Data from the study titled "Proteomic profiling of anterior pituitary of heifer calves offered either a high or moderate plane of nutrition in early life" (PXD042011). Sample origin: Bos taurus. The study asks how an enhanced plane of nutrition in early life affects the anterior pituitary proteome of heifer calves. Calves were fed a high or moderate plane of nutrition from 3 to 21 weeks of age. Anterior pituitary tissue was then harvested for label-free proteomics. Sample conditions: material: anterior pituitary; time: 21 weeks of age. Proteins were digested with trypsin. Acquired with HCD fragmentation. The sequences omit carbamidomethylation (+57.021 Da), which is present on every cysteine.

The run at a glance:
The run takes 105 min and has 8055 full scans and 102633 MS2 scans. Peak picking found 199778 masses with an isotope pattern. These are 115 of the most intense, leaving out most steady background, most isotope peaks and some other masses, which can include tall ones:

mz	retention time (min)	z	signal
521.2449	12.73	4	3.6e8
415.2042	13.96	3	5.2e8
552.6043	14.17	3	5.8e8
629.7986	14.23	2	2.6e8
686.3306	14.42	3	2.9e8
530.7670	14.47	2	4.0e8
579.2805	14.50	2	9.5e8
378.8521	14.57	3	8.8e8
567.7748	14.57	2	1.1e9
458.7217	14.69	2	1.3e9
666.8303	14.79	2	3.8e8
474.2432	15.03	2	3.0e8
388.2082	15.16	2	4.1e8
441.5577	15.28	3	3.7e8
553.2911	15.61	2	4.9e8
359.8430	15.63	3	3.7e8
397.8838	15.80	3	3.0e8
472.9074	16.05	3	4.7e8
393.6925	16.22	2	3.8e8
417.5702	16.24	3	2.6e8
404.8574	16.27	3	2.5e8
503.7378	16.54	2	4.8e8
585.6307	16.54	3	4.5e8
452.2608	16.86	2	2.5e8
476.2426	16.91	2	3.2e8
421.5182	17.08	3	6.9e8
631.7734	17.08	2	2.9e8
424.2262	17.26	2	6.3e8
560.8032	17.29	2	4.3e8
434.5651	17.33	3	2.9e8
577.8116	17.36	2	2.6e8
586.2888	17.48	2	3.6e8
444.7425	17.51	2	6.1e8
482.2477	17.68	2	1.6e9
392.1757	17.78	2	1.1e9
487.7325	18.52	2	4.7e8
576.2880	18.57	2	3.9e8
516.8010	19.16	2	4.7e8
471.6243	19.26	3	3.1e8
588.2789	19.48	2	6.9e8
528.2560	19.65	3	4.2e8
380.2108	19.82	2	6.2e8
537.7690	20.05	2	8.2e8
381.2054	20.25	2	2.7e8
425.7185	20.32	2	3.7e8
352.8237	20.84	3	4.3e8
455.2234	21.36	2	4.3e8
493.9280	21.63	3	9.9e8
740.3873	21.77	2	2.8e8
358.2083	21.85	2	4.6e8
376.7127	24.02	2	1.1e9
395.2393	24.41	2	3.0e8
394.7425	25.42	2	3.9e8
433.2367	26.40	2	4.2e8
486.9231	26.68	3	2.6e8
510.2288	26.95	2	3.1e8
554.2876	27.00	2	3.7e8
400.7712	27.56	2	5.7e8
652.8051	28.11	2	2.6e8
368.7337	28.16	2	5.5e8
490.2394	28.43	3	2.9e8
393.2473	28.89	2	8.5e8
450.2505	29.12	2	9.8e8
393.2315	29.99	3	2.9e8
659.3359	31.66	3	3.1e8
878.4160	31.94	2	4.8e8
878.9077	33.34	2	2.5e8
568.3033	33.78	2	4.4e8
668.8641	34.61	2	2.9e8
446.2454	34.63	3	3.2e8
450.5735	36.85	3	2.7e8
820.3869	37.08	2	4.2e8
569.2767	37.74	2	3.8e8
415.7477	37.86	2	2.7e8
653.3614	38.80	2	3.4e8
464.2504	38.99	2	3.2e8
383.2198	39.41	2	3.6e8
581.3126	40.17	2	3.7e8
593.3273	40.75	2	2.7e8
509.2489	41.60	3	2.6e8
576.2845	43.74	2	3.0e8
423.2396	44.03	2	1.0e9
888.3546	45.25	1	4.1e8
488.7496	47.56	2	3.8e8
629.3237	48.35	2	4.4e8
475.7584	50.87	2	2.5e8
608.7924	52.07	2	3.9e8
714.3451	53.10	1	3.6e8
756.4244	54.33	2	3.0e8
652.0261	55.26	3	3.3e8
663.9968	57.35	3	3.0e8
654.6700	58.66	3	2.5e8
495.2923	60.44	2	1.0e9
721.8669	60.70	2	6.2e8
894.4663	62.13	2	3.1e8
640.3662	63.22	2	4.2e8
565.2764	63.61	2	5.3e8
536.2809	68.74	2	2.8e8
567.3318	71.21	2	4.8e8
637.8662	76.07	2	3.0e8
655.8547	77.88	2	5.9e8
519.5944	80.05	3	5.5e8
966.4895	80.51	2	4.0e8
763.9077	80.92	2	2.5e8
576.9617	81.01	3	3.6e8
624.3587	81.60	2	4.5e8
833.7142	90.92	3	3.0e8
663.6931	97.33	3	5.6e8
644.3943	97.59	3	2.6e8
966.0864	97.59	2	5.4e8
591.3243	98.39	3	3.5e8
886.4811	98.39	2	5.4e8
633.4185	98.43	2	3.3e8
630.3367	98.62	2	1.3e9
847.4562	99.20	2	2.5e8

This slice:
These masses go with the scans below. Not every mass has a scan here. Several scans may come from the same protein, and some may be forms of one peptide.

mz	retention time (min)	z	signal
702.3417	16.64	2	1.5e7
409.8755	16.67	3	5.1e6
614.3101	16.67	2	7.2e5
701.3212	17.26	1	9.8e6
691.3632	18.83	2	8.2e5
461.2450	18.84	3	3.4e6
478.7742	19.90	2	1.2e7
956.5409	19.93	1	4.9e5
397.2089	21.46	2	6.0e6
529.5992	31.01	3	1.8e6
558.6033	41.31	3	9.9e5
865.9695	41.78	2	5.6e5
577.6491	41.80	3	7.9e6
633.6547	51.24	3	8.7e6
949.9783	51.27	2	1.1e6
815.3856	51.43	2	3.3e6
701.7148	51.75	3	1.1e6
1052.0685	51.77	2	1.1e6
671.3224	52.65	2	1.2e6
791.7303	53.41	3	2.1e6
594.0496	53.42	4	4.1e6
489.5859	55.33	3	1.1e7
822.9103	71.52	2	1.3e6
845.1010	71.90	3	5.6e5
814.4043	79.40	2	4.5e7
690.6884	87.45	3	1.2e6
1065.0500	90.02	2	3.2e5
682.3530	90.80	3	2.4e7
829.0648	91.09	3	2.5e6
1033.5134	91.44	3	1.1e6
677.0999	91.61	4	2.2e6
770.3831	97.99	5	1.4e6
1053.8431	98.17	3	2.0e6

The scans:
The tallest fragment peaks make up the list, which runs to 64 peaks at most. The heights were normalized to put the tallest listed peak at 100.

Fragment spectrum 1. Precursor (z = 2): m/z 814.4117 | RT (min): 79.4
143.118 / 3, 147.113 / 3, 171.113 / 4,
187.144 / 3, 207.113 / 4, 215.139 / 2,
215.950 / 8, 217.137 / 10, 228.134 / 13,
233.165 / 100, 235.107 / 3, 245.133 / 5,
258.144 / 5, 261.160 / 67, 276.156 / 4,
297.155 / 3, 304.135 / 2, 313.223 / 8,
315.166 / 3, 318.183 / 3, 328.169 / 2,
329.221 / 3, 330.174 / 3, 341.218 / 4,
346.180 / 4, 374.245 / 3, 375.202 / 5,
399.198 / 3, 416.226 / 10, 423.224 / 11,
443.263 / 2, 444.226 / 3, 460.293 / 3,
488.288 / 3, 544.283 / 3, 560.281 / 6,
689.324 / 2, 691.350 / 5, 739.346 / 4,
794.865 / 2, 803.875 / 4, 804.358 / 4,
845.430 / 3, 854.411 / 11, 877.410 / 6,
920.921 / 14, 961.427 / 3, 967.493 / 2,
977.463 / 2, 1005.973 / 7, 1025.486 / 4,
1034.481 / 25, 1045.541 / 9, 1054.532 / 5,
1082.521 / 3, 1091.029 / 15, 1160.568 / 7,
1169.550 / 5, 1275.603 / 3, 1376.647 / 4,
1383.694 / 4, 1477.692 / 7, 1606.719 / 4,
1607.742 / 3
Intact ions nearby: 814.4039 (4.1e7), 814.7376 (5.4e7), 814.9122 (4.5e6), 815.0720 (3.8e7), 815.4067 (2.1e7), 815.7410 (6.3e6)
Annotation:
* 416.226 = y4
* 544.283 = y5 +Q
* 691.350 = y6 +F
* 854.411 = y7 +Y
* 967.493 = y8 +I
* 1054.532 = y9 +S
* 1169.550 = y10 +D
* 1383.694 = y12 +TL
* 245.133 = b2 +MI
* 346.180 = b3 +T
* 399.198 = y4-17
* 328.169 = b3-18
* 217.137 = a2
* 318.183 = a3
Leading candidate: MITLDSIYFQPGSR
Conf.: 0.90

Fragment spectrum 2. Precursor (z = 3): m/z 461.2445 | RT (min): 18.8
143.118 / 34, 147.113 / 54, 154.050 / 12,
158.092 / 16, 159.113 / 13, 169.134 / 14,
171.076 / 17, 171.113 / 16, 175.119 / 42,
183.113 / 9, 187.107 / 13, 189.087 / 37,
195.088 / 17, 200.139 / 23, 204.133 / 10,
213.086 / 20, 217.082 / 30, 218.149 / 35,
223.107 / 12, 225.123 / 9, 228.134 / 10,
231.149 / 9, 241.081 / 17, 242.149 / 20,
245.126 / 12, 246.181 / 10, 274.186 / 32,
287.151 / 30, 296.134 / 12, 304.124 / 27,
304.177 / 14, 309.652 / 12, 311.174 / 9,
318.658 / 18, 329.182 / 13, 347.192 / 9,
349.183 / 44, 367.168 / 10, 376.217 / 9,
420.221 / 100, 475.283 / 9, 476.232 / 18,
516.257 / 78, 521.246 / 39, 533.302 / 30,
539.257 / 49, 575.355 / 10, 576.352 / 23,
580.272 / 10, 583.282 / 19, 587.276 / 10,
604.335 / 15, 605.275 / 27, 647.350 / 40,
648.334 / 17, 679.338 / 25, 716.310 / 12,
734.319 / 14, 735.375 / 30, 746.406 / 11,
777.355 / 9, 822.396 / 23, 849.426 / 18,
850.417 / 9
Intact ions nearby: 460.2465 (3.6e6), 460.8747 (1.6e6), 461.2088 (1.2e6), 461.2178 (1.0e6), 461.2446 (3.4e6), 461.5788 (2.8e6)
Annotation:
* 175.119 = y1 +R
* 349.183 = y3 +SS
* 420.221 = y4 +A
* 533.302 = y5 +I
* 647.350 = y6 +N
* 746.406 = y7 +V
* 296.134 = b3 +SAH
* 367.168 = b4 +A
* 539.257 = b6 +TA
* 318.658 = b7^2+ +P
* 735.375 = b8 +V
* 849.426 = b9 +N
* 158.092 = y1-17
* 245.126 = y2-17
* 521.246 = b6-18
* 309.652 = b7-18^2+
* 311.174 = int PVN
Leading candidate: SAHATAPVNIASSR
Conf.: 0.99

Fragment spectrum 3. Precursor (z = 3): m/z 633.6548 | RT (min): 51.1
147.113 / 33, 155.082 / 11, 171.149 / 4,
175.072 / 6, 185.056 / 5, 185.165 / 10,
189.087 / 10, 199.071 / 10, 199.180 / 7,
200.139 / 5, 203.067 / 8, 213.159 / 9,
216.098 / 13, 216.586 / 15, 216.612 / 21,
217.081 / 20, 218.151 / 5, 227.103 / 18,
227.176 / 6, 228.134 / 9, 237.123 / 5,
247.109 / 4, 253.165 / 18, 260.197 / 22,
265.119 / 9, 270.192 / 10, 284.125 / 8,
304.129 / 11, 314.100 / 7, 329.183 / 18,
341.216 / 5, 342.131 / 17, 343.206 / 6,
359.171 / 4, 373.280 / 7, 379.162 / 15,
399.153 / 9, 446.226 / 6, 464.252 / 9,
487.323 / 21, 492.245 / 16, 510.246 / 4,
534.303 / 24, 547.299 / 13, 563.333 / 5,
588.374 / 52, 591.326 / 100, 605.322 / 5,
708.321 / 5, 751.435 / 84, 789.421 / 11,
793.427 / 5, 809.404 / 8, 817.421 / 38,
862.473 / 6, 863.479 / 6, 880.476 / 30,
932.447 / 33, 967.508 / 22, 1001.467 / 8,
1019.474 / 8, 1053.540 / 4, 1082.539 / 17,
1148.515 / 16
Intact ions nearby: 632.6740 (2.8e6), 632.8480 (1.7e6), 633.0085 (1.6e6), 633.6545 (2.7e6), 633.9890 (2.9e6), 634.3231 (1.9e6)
Annotation:
* 147.113 = y1 +K
* 260.197 = y2 +I
* 373.280 = y3 +L
* 487.323 = y4 +N
* 588.374 = y5 +T
* 751.435 = y6 +Y
* 880.476 = y7 +E
* 967.508 = y8 +S
* 1082.539 = y9 +D
* 270.192 = b2 +LR
* 534.303 = b4 +YT
* 591.326 = b5 +G
* 817.421 = b7 +PE
* 932.447 = b8 +D
* 1019.474 = b9 +S
* 510.246 = b9^2+
* 1148.515 = b10 +E
* 862.473 = y7-18
* 253.165 = b2-17
* 1001.467 = b9-18
* 563.333 = a5
* 789.421 = a7
* 155.082 = int GP
* 175.072 = int DS-28
* 185.056 = int DS-18
* 189.087 = int SE-28
* 199.071 = int SE-18
* 199.180 = int LI-28
* 200.139 = int NL-28
* 203.067 = int DS
* 216.098 = int TN
* 217.081 = int SE
* 227.103 = int PE
* 227.176 = int LI
* 228.134 = int NL
* 237.123 = int YT-28
* 247.109 = int YT-18
* 265.119 = int YT
* 284.125 = int GPE
* 329.183 = int TNL
* 341.216 = int NLI
* 342.131 = int PED
* 379.162 = int YTN
* 399.153 = int GPED
* 492.245 = int YTNL
* 863.479 = y7-18 isotope
Leading candidate: LRYTGPEDSEYTNLIK
Conf.: 0.99

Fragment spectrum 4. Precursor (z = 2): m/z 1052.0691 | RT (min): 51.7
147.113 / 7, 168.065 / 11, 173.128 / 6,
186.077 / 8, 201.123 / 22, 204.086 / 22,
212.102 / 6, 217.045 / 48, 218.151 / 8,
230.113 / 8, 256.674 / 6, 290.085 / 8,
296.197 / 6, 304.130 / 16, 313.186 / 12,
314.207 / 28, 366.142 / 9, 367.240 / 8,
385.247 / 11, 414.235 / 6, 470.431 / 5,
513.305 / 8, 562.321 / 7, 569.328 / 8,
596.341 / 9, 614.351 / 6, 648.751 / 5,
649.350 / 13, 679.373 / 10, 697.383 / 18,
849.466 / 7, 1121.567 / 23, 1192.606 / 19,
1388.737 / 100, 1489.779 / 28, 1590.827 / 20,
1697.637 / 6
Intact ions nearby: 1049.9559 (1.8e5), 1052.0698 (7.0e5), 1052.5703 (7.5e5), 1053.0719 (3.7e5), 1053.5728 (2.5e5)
Annotation:
* 147.113 = y1 +K
* 218.151 = y2 +A
* 562.321 = y6
* 649.350 = y7 +S
* 849.466 = y9 +SL
* 1121.567 = y12 +GSQ
* 1192.606 = y13 +A
* 1388.737 = y15 +PV
* 1489.779 = y16 +T
* 1590.827 = y17 +T
* 201.123 = b2 +SL
* 314.207 = b3 +L
* 385.247 = b4 +A
* 513.305 = b5 +Q
* 614.351 = b6 +T
* 296.197 = b3-18
* 367.240 = b4-18
* 596.341 = b6-18
* 697.383 = b7-18
* 173.128 = a2
* 212.102 = int QT-18
* 230.113 = int QT
* 313.186 = int LAQ
* 414.235 = int LAQT
Leading candidate: SLLAQTTPVAGSQSLSSGTVAK
Conf.: 0.99

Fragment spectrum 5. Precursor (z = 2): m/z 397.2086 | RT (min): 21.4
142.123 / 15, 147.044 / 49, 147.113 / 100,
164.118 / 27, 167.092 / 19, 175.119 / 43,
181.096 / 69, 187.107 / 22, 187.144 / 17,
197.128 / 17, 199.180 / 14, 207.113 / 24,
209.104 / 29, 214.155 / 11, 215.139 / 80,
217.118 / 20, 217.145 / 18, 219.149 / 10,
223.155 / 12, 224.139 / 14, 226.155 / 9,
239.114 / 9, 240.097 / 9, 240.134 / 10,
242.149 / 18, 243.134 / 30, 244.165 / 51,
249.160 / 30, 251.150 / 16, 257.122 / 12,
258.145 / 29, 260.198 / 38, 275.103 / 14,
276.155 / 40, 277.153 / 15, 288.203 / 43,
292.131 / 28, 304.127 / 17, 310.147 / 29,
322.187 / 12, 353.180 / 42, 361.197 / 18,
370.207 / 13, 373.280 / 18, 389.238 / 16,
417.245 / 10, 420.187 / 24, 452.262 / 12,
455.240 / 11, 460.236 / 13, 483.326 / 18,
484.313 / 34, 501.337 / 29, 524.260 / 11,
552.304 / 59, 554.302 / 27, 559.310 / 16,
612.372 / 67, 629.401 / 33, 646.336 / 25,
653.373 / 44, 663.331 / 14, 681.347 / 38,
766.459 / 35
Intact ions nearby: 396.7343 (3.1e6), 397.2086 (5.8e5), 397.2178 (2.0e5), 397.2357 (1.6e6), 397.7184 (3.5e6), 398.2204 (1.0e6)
Annotation:
* 147.113 = y1 +K
* 244.165 = y2 +P
* 460.236 = y4 +SE
* 559.310 = y5 +V
* 646.336 = y6 +S
* 226.155 = y2-18
* 207.113 = a2
Leading candidate: FSVSEPK
Conf.: 0.90
Probably mixed in: ITAHLVHELR, charge 3, m/z 396.90; its peaks: y1 175.119, b2 215.139, y2 288.203, y3 417.245, y4 554.302, y5 653.373, y6 766.459

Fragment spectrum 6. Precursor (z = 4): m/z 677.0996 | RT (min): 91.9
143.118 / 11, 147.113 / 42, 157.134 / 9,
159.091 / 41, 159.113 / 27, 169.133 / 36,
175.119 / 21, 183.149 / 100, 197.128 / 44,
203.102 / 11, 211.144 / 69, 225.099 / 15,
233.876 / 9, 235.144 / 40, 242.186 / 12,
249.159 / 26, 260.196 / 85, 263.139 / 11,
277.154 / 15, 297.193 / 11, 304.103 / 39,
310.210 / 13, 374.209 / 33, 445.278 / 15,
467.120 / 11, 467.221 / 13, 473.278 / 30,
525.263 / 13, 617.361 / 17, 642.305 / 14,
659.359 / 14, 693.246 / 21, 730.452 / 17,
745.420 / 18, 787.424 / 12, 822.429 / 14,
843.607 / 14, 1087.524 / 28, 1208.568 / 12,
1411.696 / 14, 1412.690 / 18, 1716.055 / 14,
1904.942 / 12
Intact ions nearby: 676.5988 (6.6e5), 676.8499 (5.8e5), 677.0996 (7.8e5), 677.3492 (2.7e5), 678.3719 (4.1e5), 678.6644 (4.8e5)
Annotation:
* 147.113 = y1 +K
* 260.196 = y2 +L
* 659.359 = y5 +HFD
* 787.424 = y6 +Q
* 263.139 = y6^3+
* 1087.524 = y9 +GGW
* 1411.696 = y13
* 197.128 = b2 +VP
* 310.210 = b3 +L
* 473.278 = b4 +Y
* 822.429 = b7 +VSY
* 242.186 = y2-18
* 169.133 = a2
* 445.278 = a4
* 374.209 = int PLY
* 159.091 = imm W
* 1412.690 = y13 isotope
Leading candidate: VPLYVSYVFHSPAGVGGWQHFDLK at M+2
Conf.: 0.90

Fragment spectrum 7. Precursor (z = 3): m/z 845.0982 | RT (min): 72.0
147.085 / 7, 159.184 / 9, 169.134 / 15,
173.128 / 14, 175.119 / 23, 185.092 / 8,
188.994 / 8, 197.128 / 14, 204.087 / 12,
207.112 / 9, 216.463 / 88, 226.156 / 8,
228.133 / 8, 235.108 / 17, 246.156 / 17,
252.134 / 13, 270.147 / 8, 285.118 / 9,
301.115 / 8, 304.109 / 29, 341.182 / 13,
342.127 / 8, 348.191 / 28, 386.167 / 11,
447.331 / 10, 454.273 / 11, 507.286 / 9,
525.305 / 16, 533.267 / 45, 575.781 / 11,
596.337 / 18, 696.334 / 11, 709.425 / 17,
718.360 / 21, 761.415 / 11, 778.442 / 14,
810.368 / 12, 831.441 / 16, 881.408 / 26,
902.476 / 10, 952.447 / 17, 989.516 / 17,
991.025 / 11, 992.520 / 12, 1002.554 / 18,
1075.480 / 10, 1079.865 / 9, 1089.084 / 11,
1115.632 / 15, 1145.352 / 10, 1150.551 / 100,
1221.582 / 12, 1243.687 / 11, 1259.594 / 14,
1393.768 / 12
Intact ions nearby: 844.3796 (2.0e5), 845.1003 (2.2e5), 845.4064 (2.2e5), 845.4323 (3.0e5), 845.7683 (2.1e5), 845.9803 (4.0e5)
Annotation:
* 175.119 = y1 +R
* 533.267 = y5
* 696.334 = y6 +Y
* 810.368 = y7 +N
* 881.408 = y8 +A
* 952.447 = y9 +A
* 1150.551 = y11 +PT
* 575.781 = y11^2+
* 1221.582 = y12 +A
* 270.147 = b3 +TPA
* 341.182 = b4 +A
* 454.273 = b5 +L
* 525.305 = b6 +A
* 596.337 = b7 +A
* 709.425 = b8 +L
* 252.134 = b3-18
* 507.286 = b6-18
* 778.442 = b9-18
* 185.092 = int PS
Leading candidate: TPAALAALSLTGSGTAPTAANYPSSSR
Conf.: 0.99

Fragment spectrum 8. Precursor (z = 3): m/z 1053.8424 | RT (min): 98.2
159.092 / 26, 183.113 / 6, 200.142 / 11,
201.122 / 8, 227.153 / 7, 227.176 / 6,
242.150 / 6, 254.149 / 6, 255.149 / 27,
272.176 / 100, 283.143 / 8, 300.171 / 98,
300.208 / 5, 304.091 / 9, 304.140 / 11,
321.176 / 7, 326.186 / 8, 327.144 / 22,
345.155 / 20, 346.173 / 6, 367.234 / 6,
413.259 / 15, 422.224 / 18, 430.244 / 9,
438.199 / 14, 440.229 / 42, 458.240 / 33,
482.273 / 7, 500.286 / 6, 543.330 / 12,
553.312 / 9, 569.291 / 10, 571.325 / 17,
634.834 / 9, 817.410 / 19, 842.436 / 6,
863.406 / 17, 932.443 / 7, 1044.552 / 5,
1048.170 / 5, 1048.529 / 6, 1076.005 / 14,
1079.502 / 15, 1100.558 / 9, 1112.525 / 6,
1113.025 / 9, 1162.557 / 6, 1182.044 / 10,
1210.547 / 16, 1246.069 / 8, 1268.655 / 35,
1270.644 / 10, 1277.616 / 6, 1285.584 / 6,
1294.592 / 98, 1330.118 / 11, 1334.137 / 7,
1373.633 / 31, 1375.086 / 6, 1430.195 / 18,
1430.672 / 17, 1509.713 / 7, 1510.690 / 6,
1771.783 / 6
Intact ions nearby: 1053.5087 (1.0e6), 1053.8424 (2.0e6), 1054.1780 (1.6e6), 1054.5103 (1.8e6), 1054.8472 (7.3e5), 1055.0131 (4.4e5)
Annotation:
* 321.176 = y3 +SSK
* 422.224 = y4 +T
* 569.291 = y5 +F
* 817.410 = y7 +TF
* 932.443 = y8 +D
* 1079.502 = y9 +F
* 1076.005 = y19^2+
* 1182.044 = y21^2+ +PD
* 1210.547 = y22^2+ +G
* 1246.069 = y23^2+ +A
* 1294.592 = y24^2+ +P
* 1330.118 = y25^2+ +A
* 1373.633 = y26^2+ +S
* 300.171 = b2 +WL
* 413.259 = b3 +I
* 500.286 = b4 +S
* 571.325 = b5 +A
* 1285.584 = y24-18^2+
* 482.273 = b4-18
* 553.312 = b5-18
* 1162.557 = b22-18^2+
* 272.176 = a2
* 543.330 = a5
* 183.113 = int IS-18
* 201.122 = int IS
* 227.176 = int LI
* 438.199 = int PAGPD
* 159.092 = imm W
Leading candidate: WLISAPAGPDGVTSPMREVDFDTFFTSSK at M+1
Conf.: 0.99

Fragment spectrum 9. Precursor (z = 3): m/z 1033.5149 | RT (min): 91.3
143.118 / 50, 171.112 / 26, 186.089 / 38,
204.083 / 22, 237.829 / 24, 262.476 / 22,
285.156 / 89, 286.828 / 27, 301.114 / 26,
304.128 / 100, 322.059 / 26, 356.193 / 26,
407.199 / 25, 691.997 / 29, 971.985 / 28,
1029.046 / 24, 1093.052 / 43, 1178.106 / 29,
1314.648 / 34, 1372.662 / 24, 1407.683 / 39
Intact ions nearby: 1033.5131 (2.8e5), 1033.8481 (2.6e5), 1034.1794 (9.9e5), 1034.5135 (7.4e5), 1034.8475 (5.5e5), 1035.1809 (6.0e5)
Annotation:
* 1314.648 = y11
* 971.985 = y17^2+
* 1093.052 = y19^2+ +EL
* 1178.106 = y21^2+ +GL
* 1407.683 = y26^2+
* 171.112 = b2 +AV
* 285.156 = b3 +N
* 356.193 = b4 +A
* 143.118 = a2
* 301.114 = int NAD
Leading candidate: AVNADGSEGLELMSPIVTIGREEGLCQPR
Conf.: 0.90

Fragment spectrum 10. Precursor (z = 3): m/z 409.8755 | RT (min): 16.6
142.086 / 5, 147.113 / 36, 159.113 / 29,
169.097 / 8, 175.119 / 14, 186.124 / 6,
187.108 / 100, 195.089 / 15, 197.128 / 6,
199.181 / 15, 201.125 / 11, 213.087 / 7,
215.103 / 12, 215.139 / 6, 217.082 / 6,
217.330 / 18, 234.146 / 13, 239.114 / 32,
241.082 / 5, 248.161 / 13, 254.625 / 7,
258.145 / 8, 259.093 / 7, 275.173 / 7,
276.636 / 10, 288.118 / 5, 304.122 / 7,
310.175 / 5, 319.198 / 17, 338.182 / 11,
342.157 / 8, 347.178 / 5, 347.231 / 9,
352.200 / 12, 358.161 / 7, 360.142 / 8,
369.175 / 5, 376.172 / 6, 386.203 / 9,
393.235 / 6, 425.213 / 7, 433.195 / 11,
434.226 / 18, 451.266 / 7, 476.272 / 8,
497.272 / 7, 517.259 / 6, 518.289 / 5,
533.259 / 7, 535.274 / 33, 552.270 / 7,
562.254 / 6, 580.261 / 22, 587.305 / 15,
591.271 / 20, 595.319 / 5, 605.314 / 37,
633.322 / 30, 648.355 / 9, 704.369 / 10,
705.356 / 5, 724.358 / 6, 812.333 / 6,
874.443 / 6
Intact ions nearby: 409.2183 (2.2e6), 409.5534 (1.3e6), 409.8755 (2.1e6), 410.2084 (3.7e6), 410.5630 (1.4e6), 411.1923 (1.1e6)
Annotation:
* 147.113 = y1 +K
* 248.161 = y2 +T
* 319.198 = y3 +A
* 434.226 = y4 +D
* 535.274 = y5 +T
* 648.355 = y6 +L
* 239.114 = b2 +TH
* 376.172 = b3 +H
* 433.195 = b4 +G
* 580.261 = b5 +F
* 347.178 = b6^2+ +L
* 517.259 = y5-18
* 358.161 = b3-18
* 562.254 = b5-18
* 552.270 = a5
* 288.118 = int TDA
* 342.157 = int HGF
Leading candidate: THHGFLTDATK
Conf.: 0.99

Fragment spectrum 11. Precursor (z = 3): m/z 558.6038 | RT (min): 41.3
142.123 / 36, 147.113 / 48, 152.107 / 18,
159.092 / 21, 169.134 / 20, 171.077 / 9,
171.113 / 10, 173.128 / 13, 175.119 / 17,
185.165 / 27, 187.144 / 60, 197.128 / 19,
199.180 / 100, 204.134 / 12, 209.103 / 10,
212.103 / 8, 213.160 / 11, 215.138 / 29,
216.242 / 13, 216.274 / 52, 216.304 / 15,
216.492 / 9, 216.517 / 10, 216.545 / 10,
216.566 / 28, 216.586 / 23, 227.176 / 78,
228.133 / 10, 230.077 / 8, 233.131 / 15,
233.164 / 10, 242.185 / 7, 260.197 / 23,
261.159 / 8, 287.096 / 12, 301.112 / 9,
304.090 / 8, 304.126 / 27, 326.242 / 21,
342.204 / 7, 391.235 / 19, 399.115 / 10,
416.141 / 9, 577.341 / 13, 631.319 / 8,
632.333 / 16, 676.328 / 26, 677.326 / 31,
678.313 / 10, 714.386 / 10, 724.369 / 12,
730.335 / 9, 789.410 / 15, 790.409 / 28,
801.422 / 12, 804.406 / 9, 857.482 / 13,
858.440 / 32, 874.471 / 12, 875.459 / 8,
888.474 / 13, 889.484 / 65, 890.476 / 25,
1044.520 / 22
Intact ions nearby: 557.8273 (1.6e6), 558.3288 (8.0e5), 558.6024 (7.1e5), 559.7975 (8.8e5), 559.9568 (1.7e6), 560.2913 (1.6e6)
Annotation:
* 147.113 = y1 +K
* 260.197 = y2 +L
* 391.235 = y3 +M
* 577.341 = y5 +SV
* 714.386 = y6 +H
* 801.422 = y7 +S
* 858.440 = y8 +G
* 1044.520 = y9 +W
* 730.335 = y13^2+
* 215.138 = b2 +LT
* 242.185 = y2-18
* 197.128 = b2-18
* 187.144 = a2
* 287.096 = int DNG
* 301.112 = int NGE
* 416.141 = int DNGE
* 159.092 = imm W
Leading candidate: LTDNGEWGSHSVMLK
Conf.: 0.99

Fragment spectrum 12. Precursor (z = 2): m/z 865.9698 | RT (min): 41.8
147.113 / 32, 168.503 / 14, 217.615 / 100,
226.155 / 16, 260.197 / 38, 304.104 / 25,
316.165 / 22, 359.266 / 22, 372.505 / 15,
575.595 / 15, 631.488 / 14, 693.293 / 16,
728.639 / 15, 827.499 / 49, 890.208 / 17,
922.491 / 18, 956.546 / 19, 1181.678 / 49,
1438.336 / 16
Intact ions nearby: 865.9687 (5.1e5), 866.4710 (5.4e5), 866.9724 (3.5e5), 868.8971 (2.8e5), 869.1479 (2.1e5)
Annotation:
* 147.113 = y1 +K
* 260.197 = y2 +I
* 359.266 = y3 +V
* 827.499 = y8
* 956.546 = y9 +E
* 316.165 = b3-18
* 226.155 = int PK
Leading candidate: FSVSEPKEPGQSVVIK
Conf.: 0.90

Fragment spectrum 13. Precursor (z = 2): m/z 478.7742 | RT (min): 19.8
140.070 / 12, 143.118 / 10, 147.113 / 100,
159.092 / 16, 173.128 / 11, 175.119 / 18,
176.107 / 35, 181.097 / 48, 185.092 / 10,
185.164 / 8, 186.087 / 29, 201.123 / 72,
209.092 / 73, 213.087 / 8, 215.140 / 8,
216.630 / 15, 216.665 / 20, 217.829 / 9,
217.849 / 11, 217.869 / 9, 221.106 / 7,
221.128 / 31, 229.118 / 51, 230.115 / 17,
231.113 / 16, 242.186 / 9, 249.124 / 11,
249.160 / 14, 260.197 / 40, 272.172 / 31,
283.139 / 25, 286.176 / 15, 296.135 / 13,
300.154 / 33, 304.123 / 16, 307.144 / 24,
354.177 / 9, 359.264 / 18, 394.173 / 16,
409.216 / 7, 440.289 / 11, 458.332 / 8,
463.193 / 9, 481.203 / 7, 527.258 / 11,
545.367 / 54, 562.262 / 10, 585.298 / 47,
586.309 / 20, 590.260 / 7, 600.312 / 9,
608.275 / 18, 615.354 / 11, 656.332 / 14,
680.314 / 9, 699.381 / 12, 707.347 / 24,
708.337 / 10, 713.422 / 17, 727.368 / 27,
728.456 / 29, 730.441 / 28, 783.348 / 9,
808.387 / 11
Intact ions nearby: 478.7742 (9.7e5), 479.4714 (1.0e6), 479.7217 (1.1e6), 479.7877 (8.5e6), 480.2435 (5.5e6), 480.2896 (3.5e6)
Against scan 12, the neutral mass is about 774.39 Da lighter. The peaks in common include scan 12's y1, y2 and y3.
Annotation:
* 147.113 = y1 +K
* 260.197 = y2 +I
* 359.264 = y3 +V
* 458.332 = y4 +V
* 545.367 = y5 +S
* 730.441 = y7 +GQ
* 242.186 = y2-18
* 713.422 = y7-17
* 209.092 = b2-18
* 394.173 = b4-18
* 481.203 = b5-18
* 680.314 = b7-17
* 283.139 = int PGQ
* 286.176 = int SVV
Leading candidate: EPGQSVVIK
Conf.: 0.99

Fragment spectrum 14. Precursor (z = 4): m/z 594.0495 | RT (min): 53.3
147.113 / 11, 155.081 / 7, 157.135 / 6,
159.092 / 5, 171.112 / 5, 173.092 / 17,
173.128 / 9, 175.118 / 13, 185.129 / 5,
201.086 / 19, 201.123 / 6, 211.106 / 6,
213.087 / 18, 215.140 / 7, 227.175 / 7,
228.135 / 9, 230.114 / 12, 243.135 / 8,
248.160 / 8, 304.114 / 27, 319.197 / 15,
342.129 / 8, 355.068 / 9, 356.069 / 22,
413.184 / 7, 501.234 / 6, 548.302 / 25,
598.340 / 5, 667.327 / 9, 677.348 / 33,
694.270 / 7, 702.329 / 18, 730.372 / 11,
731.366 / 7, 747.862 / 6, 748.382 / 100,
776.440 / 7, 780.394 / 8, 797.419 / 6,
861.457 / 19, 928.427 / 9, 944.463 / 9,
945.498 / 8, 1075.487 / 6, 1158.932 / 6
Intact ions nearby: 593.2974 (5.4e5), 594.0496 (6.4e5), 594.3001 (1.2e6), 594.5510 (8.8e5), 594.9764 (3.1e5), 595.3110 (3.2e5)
Annotation:
* 147.113 = y1 +K
* 248.160 = y2 +T
* 319.197 = y3 +A
* 548.302 = y5 +TQ
* 677.348 = y6 +E
* 748.382 = y7 +A
* 861.457 = y8 +I
* 201.086 = b2 +EA
* 730.372 = y7-18
* 780.394 = b7-18
* 747.862 = b13-18^2+
* 173.092 = a2
* 157.135 = int IA-28
* 173.128 = int TV-28
* 185.129 = int IA
* 201.123 = int TV
* 213.087 = int PD
* 230.114 = int TQ
* 342.129 = int PDE
Leading candidate: EAFTVHLKPDENMIAETQATK
Conf.: 0.90

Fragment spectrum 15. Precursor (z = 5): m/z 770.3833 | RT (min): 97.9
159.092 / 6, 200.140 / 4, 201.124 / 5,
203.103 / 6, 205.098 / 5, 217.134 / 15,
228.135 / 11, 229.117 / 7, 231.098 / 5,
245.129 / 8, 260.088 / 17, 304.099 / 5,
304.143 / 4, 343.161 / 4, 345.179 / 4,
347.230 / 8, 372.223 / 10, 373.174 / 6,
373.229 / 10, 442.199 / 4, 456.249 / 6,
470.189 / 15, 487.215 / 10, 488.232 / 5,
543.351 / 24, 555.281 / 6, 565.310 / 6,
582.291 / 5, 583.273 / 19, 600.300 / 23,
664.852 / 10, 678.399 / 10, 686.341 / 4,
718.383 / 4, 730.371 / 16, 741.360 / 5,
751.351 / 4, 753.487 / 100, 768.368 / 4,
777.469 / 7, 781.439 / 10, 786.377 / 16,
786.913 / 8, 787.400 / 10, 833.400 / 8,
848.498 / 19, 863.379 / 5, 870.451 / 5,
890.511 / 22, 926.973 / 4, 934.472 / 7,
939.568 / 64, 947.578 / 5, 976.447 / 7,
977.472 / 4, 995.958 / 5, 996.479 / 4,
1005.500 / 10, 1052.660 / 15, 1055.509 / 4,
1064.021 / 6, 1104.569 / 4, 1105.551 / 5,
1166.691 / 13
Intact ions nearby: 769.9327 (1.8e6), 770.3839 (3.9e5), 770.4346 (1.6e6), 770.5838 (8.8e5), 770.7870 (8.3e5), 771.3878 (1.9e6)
Annotation:
* 890.511 = y8
* 664.852 = y12^2+
* 730.371 = y13^2+ +M
* 786.913 = y14^2+ +I
* 231.098 = b2 +TE
* 977.472 = b18-17^2+
* 1064.021 = b20-18^2+
* 203.103 = a2
Leading candidate: TEAQFHGLFVLSHPASFTSSMIMSVDHPGLTFSLR
Conf.: 0.60
Alternative assignments: something else (0.40)

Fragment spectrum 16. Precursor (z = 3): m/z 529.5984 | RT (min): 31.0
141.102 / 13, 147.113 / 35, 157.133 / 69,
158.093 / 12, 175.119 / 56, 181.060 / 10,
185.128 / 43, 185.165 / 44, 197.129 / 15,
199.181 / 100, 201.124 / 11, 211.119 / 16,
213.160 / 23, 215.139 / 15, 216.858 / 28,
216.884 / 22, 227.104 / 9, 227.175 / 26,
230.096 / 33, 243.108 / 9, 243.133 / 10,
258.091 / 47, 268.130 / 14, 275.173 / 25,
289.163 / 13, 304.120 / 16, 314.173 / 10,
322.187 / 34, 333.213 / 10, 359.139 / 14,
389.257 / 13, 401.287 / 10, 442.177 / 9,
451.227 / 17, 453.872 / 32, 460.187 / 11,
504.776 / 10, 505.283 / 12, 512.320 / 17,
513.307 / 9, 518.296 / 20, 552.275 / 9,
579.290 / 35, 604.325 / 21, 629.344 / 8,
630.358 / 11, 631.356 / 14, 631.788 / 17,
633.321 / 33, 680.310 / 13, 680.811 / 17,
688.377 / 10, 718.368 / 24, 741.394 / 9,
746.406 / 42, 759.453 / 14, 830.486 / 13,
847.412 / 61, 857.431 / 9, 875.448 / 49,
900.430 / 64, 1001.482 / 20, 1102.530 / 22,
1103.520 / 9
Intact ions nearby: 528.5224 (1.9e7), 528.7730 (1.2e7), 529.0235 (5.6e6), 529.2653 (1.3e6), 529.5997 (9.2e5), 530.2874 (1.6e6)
Annotation:
* 175.119 = y1 +R
* 322.187 = y2 +F
* 451.227 = y3 +E
* 579.290 = y4 +Q
* 900.430 = y7 +PSH
* 1001.482 = y8 +T
* 1102.530 = y9 +T
* 631.788 = y10^2+ +C
* 680.310 = y11^2+ +P
* 227.175 = b2 +LL
* 158.093 = y1-17
* 199.181 = a2
* 359.139 = int PCT
* 460.187 = int PCTT
* 680.811 = y11^2+ isotope
Leading candidate: LLPCTTPSHQEFR at M+1
Conf.: 0.99

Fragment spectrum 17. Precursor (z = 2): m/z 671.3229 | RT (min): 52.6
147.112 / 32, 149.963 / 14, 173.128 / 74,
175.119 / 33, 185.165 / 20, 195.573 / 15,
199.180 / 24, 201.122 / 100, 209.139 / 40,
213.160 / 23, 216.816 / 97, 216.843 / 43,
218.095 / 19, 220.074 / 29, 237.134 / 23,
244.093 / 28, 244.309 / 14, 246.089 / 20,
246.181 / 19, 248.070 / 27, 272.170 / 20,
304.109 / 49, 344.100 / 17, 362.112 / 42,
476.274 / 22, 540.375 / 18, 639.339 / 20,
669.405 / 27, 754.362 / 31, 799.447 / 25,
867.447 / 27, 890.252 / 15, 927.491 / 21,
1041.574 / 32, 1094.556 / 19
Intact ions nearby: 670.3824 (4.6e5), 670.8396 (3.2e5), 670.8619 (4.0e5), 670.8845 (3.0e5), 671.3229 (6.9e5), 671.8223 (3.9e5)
Annotation:
* 147.112 = y1 +K
* 246.181 = y2 +V
* 476.274 = y4 +TE
* 639.339 = y5 +Y
* 754.362 = y6 +D
* 867.447 = y7 +L
* 1094.556 = y9 +NL
* 248.070 = b2 +CS
* 362.112 = b3 +N
* 344.100 = b3-18
* 220.074 = a2
Leading candidate: CSNLLDYTEVK
Conf.: 0.99

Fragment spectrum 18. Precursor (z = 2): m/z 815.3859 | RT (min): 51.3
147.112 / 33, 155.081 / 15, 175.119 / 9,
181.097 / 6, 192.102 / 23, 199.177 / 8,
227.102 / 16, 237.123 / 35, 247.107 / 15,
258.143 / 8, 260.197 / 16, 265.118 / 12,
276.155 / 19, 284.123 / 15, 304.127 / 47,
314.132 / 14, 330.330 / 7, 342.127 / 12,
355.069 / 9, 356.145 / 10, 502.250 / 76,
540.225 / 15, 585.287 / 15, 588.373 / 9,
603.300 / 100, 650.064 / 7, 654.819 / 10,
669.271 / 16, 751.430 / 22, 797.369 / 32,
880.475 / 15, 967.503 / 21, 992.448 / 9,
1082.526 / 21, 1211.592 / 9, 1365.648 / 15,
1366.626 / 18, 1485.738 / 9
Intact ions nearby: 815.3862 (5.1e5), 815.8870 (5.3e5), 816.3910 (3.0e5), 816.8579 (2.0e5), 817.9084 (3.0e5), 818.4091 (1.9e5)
Against scan 3, the neutral mass is about 269.19 Da lighter. Shared peaks include scan 3's y1, y2, y5, y6, y7, y8 and y9. Shifted by that mass: that scan's b4 to 265.118 (b2 here).
Annotation:
* 147.112 = y1 +K
* 260.197 = y2 +I
* 588.373 = y5 +TNL
* 751.430 = y6 +Y
* 880.475 = y7 +E
* 967.503 = y8 +S
* 1082.526 = y9 +D
* 1211.592 = y10 +E
* 654.819 = y11^2+ +P
* 1365.648 = y12 +G
* 265.118 = b2 +YT
* 247.107 = b2-18
* 304.127 = b3-18
* 237.123 = a2
* 284.123 = int GPE
* 342.127 = int PED
Leading candidate: YTGPEDSEYTNLIK
Conf.: 0.99

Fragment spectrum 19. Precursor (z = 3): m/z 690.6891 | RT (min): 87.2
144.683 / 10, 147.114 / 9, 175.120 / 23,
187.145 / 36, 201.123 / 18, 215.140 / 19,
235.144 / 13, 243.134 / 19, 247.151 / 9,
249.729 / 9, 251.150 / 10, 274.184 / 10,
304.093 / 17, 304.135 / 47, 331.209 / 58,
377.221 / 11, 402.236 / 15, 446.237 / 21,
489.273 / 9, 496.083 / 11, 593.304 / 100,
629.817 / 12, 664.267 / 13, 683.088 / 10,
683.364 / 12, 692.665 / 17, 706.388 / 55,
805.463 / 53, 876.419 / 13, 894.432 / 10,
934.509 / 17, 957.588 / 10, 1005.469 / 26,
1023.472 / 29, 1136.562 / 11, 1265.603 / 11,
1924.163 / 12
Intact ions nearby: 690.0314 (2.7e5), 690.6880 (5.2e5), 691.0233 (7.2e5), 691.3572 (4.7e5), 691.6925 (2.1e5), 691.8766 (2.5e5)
Annotation:
* 175.120 = y1 +R
* 274.184 = y2 +V
* 331.209 = y3 +G
* 446.237 = y4 +D
* 593.304 = y5 +F
* 706.388 = y6 +I
* 805.463 = y7 +V
* 934.509 = y8 +E
* 894.432 = b8
* 1023.472 = b9 +E
* 1136.562 = b10 +I
* 1265.603 = b11 +E
* 664.267 = b6-18
* 876.419 = b8-18
* 1005.469 = b9-18
* 215.140 = int EI-28
* 243.134 = int EI
* 251.150 = int HI
* 489.273 = int EVIF
Leading candidate: EGETQHIVEIEVIFDGVR
Conf.: 0.99

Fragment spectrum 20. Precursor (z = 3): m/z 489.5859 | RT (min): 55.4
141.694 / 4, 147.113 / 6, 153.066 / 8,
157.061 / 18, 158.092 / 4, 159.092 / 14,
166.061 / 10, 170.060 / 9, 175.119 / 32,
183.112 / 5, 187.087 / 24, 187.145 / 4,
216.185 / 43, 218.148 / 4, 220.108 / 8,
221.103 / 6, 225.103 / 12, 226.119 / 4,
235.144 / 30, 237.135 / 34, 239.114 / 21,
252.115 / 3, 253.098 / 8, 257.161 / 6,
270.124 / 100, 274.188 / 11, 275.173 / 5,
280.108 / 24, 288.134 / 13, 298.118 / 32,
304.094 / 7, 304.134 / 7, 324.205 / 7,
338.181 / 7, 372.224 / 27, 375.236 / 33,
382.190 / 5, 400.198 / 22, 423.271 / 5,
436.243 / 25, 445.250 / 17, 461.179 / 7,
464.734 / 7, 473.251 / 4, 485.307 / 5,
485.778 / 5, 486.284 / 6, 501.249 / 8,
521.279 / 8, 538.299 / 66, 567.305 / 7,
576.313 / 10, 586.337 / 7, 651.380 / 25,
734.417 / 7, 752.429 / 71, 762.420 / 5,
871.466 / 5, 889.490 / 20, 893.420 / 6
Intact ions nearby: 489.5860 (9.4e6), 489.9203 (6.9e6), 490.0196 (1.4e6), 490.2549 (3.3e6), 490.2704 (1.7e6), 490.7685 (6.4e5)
Annotation:
* 175.119 = y1 +R
* 274.188 = y2 +V
* 375.236 = y3 +T
* 538.299 = y4 +Y
* 651.380 = y5 +I
* 752.429 = y6 +T
* 889.490 = y7 +H
* 445.250 = y7^2+
* 576.313 = y9^2+ +YV
* 158.092 = y1-17
* 257.161 = y2-17
* 521.279 = y4-17
* 734.417 = y6-18
* 436.243 = y7-18^2+
* 485.778 = y8-18^2+
* 567.305 = y9-18^2+
* 298.118 = b2-18
* 461.179 = b3-18
* 288.134 = a2
* 221.103 = int HT-18
* 237.135 = int VH
* 239.114 = int HT
* 338.181 = int VHT
* 400.198 = int YVH
* 501.249 = int YVHT
* 159.092 = imm W
Leading candidate: EWYVHTIYTVR
Conf.: 0.99

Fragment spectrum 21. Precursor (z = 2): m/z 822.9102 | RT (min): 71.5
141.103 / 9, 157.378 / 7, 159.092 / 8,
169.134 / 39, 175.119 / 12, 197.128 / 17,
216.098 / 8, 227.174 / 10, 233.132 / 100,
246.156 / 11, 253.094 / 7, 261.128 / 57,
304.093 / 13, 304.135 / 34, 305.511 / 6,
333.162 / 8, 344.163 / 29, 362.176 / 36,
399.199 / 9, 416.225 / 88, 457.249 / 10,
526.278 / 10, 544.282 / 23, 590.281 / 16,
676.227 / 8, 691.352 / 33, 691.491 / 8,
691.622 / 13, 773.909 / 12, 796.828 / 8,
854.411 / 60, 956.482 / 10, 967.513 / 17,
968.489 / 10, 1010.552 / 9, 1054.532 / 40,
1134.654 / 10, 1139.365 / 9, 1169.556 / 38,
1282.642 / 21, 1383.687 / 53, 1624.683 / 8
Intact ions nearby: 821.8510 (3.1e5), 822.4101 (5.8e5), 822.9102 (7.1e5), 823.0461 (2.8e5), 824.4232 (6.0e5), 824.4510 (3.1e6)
Annotation:
* 175.119 = y1 +R
* 416.225 = y4 +PGS
* 544.282 = y5 +Q
* 691.352 = y6 +F
* 854.411 = y7 +Y
* 1054.532 = y9 +SI
* 1169.556 = y10 +D
* 1282.642 = y11 +L
* 1383.687 = y12 +T
* 261.128 = b2 +M[+15.9949]I
* 362.176 = b3 +T
* 590.281 = b5 +LD
* 399.199 = y4-17
* 526.278 = y5-18
* 197.128 = b2-64
* 344.163 = b3-18
* 457.249 = b4-18
* 233.132 = a2
Leading candidate: M[+15.9949]ITLDSIYFQPGSR at M+1
Conf.: 0.99

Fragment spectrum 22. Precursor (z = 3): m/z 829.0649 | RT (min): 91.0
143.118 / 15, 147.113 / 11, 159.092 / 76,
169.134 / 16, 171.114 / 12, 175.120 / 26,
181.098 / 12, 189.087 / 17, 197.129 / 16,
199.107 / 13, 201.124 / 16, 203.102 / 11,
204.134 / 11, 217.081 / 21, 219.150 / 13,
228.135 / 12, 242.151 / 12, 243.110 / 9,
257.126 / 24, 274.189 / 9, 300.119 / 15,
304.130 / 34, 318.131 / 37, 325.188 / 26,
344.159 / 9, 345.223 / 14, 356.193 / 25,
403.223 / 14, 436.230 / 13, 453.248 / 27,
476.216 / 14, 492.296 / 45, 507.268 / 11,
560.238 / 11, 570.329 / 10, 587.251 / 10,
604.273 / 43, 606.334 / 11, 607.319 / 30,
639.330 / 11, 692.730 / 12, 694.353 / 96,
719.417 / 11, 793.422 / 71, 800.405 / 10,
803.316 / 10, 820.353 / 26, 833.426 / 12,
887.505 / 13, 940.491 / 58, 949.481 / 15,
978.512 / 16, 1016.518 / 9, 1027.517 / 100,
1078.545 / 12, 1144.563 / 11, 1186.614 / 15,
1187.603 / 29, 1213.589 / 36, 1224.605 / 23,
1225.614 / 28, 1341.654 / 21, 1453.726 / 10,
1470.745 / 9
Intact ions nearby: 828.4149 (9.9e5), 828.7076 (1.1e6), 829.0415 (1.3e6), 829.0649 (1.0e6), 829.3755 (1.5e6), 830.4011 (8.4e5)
Annotation:
* 175.120 = y1 +R
* 274.189 = y2 +V
* 345.223 = y3 +A
* 492.296 = y4 +F
* 607.319 = y5 +D
* 694.353 = y6 +S
* 793.422 = y7 +V
* 940.491 = y8 +F
* 1027.517 = y9 +S
* 1213.589 = y10 +W
* 1341.654 = y11 +Q
* 833.426 = y14^2+ +PVQ
* 217.081 = b2 +SE
* 820.353 = b7
* 560.238 = b5-18
* 803.316 = b7-17
* 189.087 = a2
* 143.118 = int AV-28
* 169.134 = int PV-28
* 171.114 = int AV
* 181.098 = int PT-18
* 197.129 = int PV
* 199.107 = int PT
* 228.135 = int VQ
* 243.110 = int NQ
* 257.126 = int QQ
* 325.188 = int QPV
* 356.193 = int VQQ
* 453.248 = int QPVQ
* 476.216 = int PTYN
* 604.273 = int PTYNQ
* 639.330 = int PVQQW
* 159.092 = imm W
Leading candidate: SEPTYNQPVQQWSFVSDFAVR
Conf.: 0.98

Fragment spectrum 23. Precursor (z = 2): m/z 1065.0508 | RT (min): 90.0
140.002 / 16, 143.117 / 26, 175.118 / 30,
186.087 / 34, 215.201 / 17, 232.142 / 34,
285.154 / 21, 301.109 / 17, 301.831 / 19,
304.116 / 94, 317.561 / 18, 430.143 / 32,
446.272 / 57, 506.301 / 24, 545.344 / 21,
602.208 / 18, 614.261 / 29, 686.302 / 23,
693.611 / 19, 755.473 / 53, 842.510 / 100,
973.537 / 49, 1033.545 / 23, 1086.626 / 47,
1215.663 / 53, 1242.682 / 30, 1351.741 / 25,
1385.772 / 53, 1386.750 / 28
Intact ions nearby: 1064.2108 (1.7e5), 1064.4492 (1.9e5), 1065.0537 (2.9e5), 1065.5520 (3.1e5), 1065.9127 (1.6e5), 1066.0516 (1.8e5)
Annotation:
* 175.118 = y1 +R
* 232.142 = y2 +G
* 446.272 = y4 +TI
* 545.344 = y5 +V
* 755.473 = y7 +PI
* 842.510 = y8 +S
* 973.537 = y9 +M
* 1086.626 = y10 +L
* 1215.663 = y11 +E
* 1385.772 = y13 +GL
* 285.154 = b3 +AVN
* 143.117 = a2
* 186.087 = int NA
Leading candidate: AVNADGSEGLELMSPIVTIGR
Conf.: 0.99

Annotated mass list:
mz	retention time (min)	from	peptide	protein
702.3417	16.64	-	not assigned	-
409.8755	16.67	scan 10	THHGFLTDATK	FREM2
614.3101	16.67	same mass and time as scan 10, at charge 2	THHGFLTDATK	FREM2
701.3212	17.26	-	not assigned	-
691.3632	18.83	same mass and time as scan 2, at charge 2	SAHATAPVNIASSR	SRRM2
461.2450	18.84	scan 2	SAHATAPVNIASSR	SRRM2
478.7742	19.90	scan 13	EPGQSVVIK	FREM2
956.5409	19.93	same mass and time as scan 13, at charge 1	EPGQSVVIK	FREM2
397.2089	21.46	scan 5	FSVSEPK	FREM2
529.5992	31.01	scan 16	LLPCTTPSHQEFR at M+1	FREM2
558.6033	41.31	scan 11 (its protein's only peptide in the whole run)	LTDNGEWGSHSVMLK	ELAPOR2 (rests on one peptide)
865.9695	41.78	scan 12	FSVSEPKEPGQSVVIK	FREM2
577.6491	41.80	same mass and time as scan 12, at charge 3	FSVSEPKEPGQSVVIK	FREM2
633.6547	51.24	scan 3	LRYTGPEDSEYTNLIK	FREM2
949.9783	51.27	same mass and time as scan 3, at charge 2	LRYTGPEDSEYTNLIK	FREM2
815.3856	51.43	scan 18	YTGPEDSEYTNLIK	FREM2
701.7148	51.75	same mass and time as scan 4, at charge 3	SLLAQTTPVAGSQSLSSGTVAK	SRRM2
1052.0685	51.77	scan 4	SLLAQTTPVAGSQSLSSGTVAK	SRRM2
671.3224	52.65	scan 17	CSNLLDYTEVK	FREM2
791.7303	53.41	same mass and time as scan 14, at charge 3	EAFTVHLKPDENMIAETQATK	FREM2
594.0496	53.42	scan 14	EAFTVHLKPDENMIAETQATK	FREM2
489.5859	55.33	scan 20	EWYVHTIYTVR	FREM2
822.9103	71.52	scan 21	M[+15.9949]ITLDSIYFQPGSR at M+1	FREM2
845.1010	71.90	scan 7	TPAALAALSLTGSGTAPTAANYPSSSR	SRRM2
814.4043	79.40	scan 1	MITLDSIYFQPGSR	FREM2
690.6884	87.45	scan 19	EGETQHIVEIEVIFDGVR	FREM2
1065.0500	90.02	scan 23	AVNADGSEGLELMSPIVTIGR	FREM2
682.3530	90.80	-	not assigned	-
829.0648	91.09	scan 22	SEPTYNQPVQQWSFVSDFAVR	FREM2
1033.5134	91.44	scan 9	AVNADGSEGLELMSPIVTIGREEGLCQPR	FREM2
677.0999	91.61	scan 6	VPLYVSYVFHSPAGVGGWQHFDLK at M+2	FREM2
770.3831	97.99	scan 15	TEAQFHGLFVLSHPASFTSSMIMSVDHPGLTFSLR (uncertain)	FREM2, if the peptide is right
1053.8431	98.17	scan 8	WLISAPAGPDGVTSPMREVDFDTFFTSSK at M+1	FREM2

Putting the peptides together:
- Scans 1, 3, 5, 6, 8, 9, 10, 12, 13, 14, 16, 17, 18, 19, 20, 21, 22 and 23: 17 peptides of FRAS1-related extracellular matrix protein 2 (FREM2, F1MFH3). These scans cover residues 2258-2273, 2314-2331, 2335-2355, 2435-2477, 2484-2512, 2526-2541, 2580-2601, 2674-2697, 2785-2805, 2815-2827 and 3008-3018 of its 3172 residues. Scan 15 may belong here too.
- Scans 2, 4 and 7: 3 peptides of Serine/arginine repetitive matrix 2 (SRRM2, A0A3Q1M0D6). These scans cover residues 2284-2310, 2325-2338 and 2452-2473 of its 2741 residues.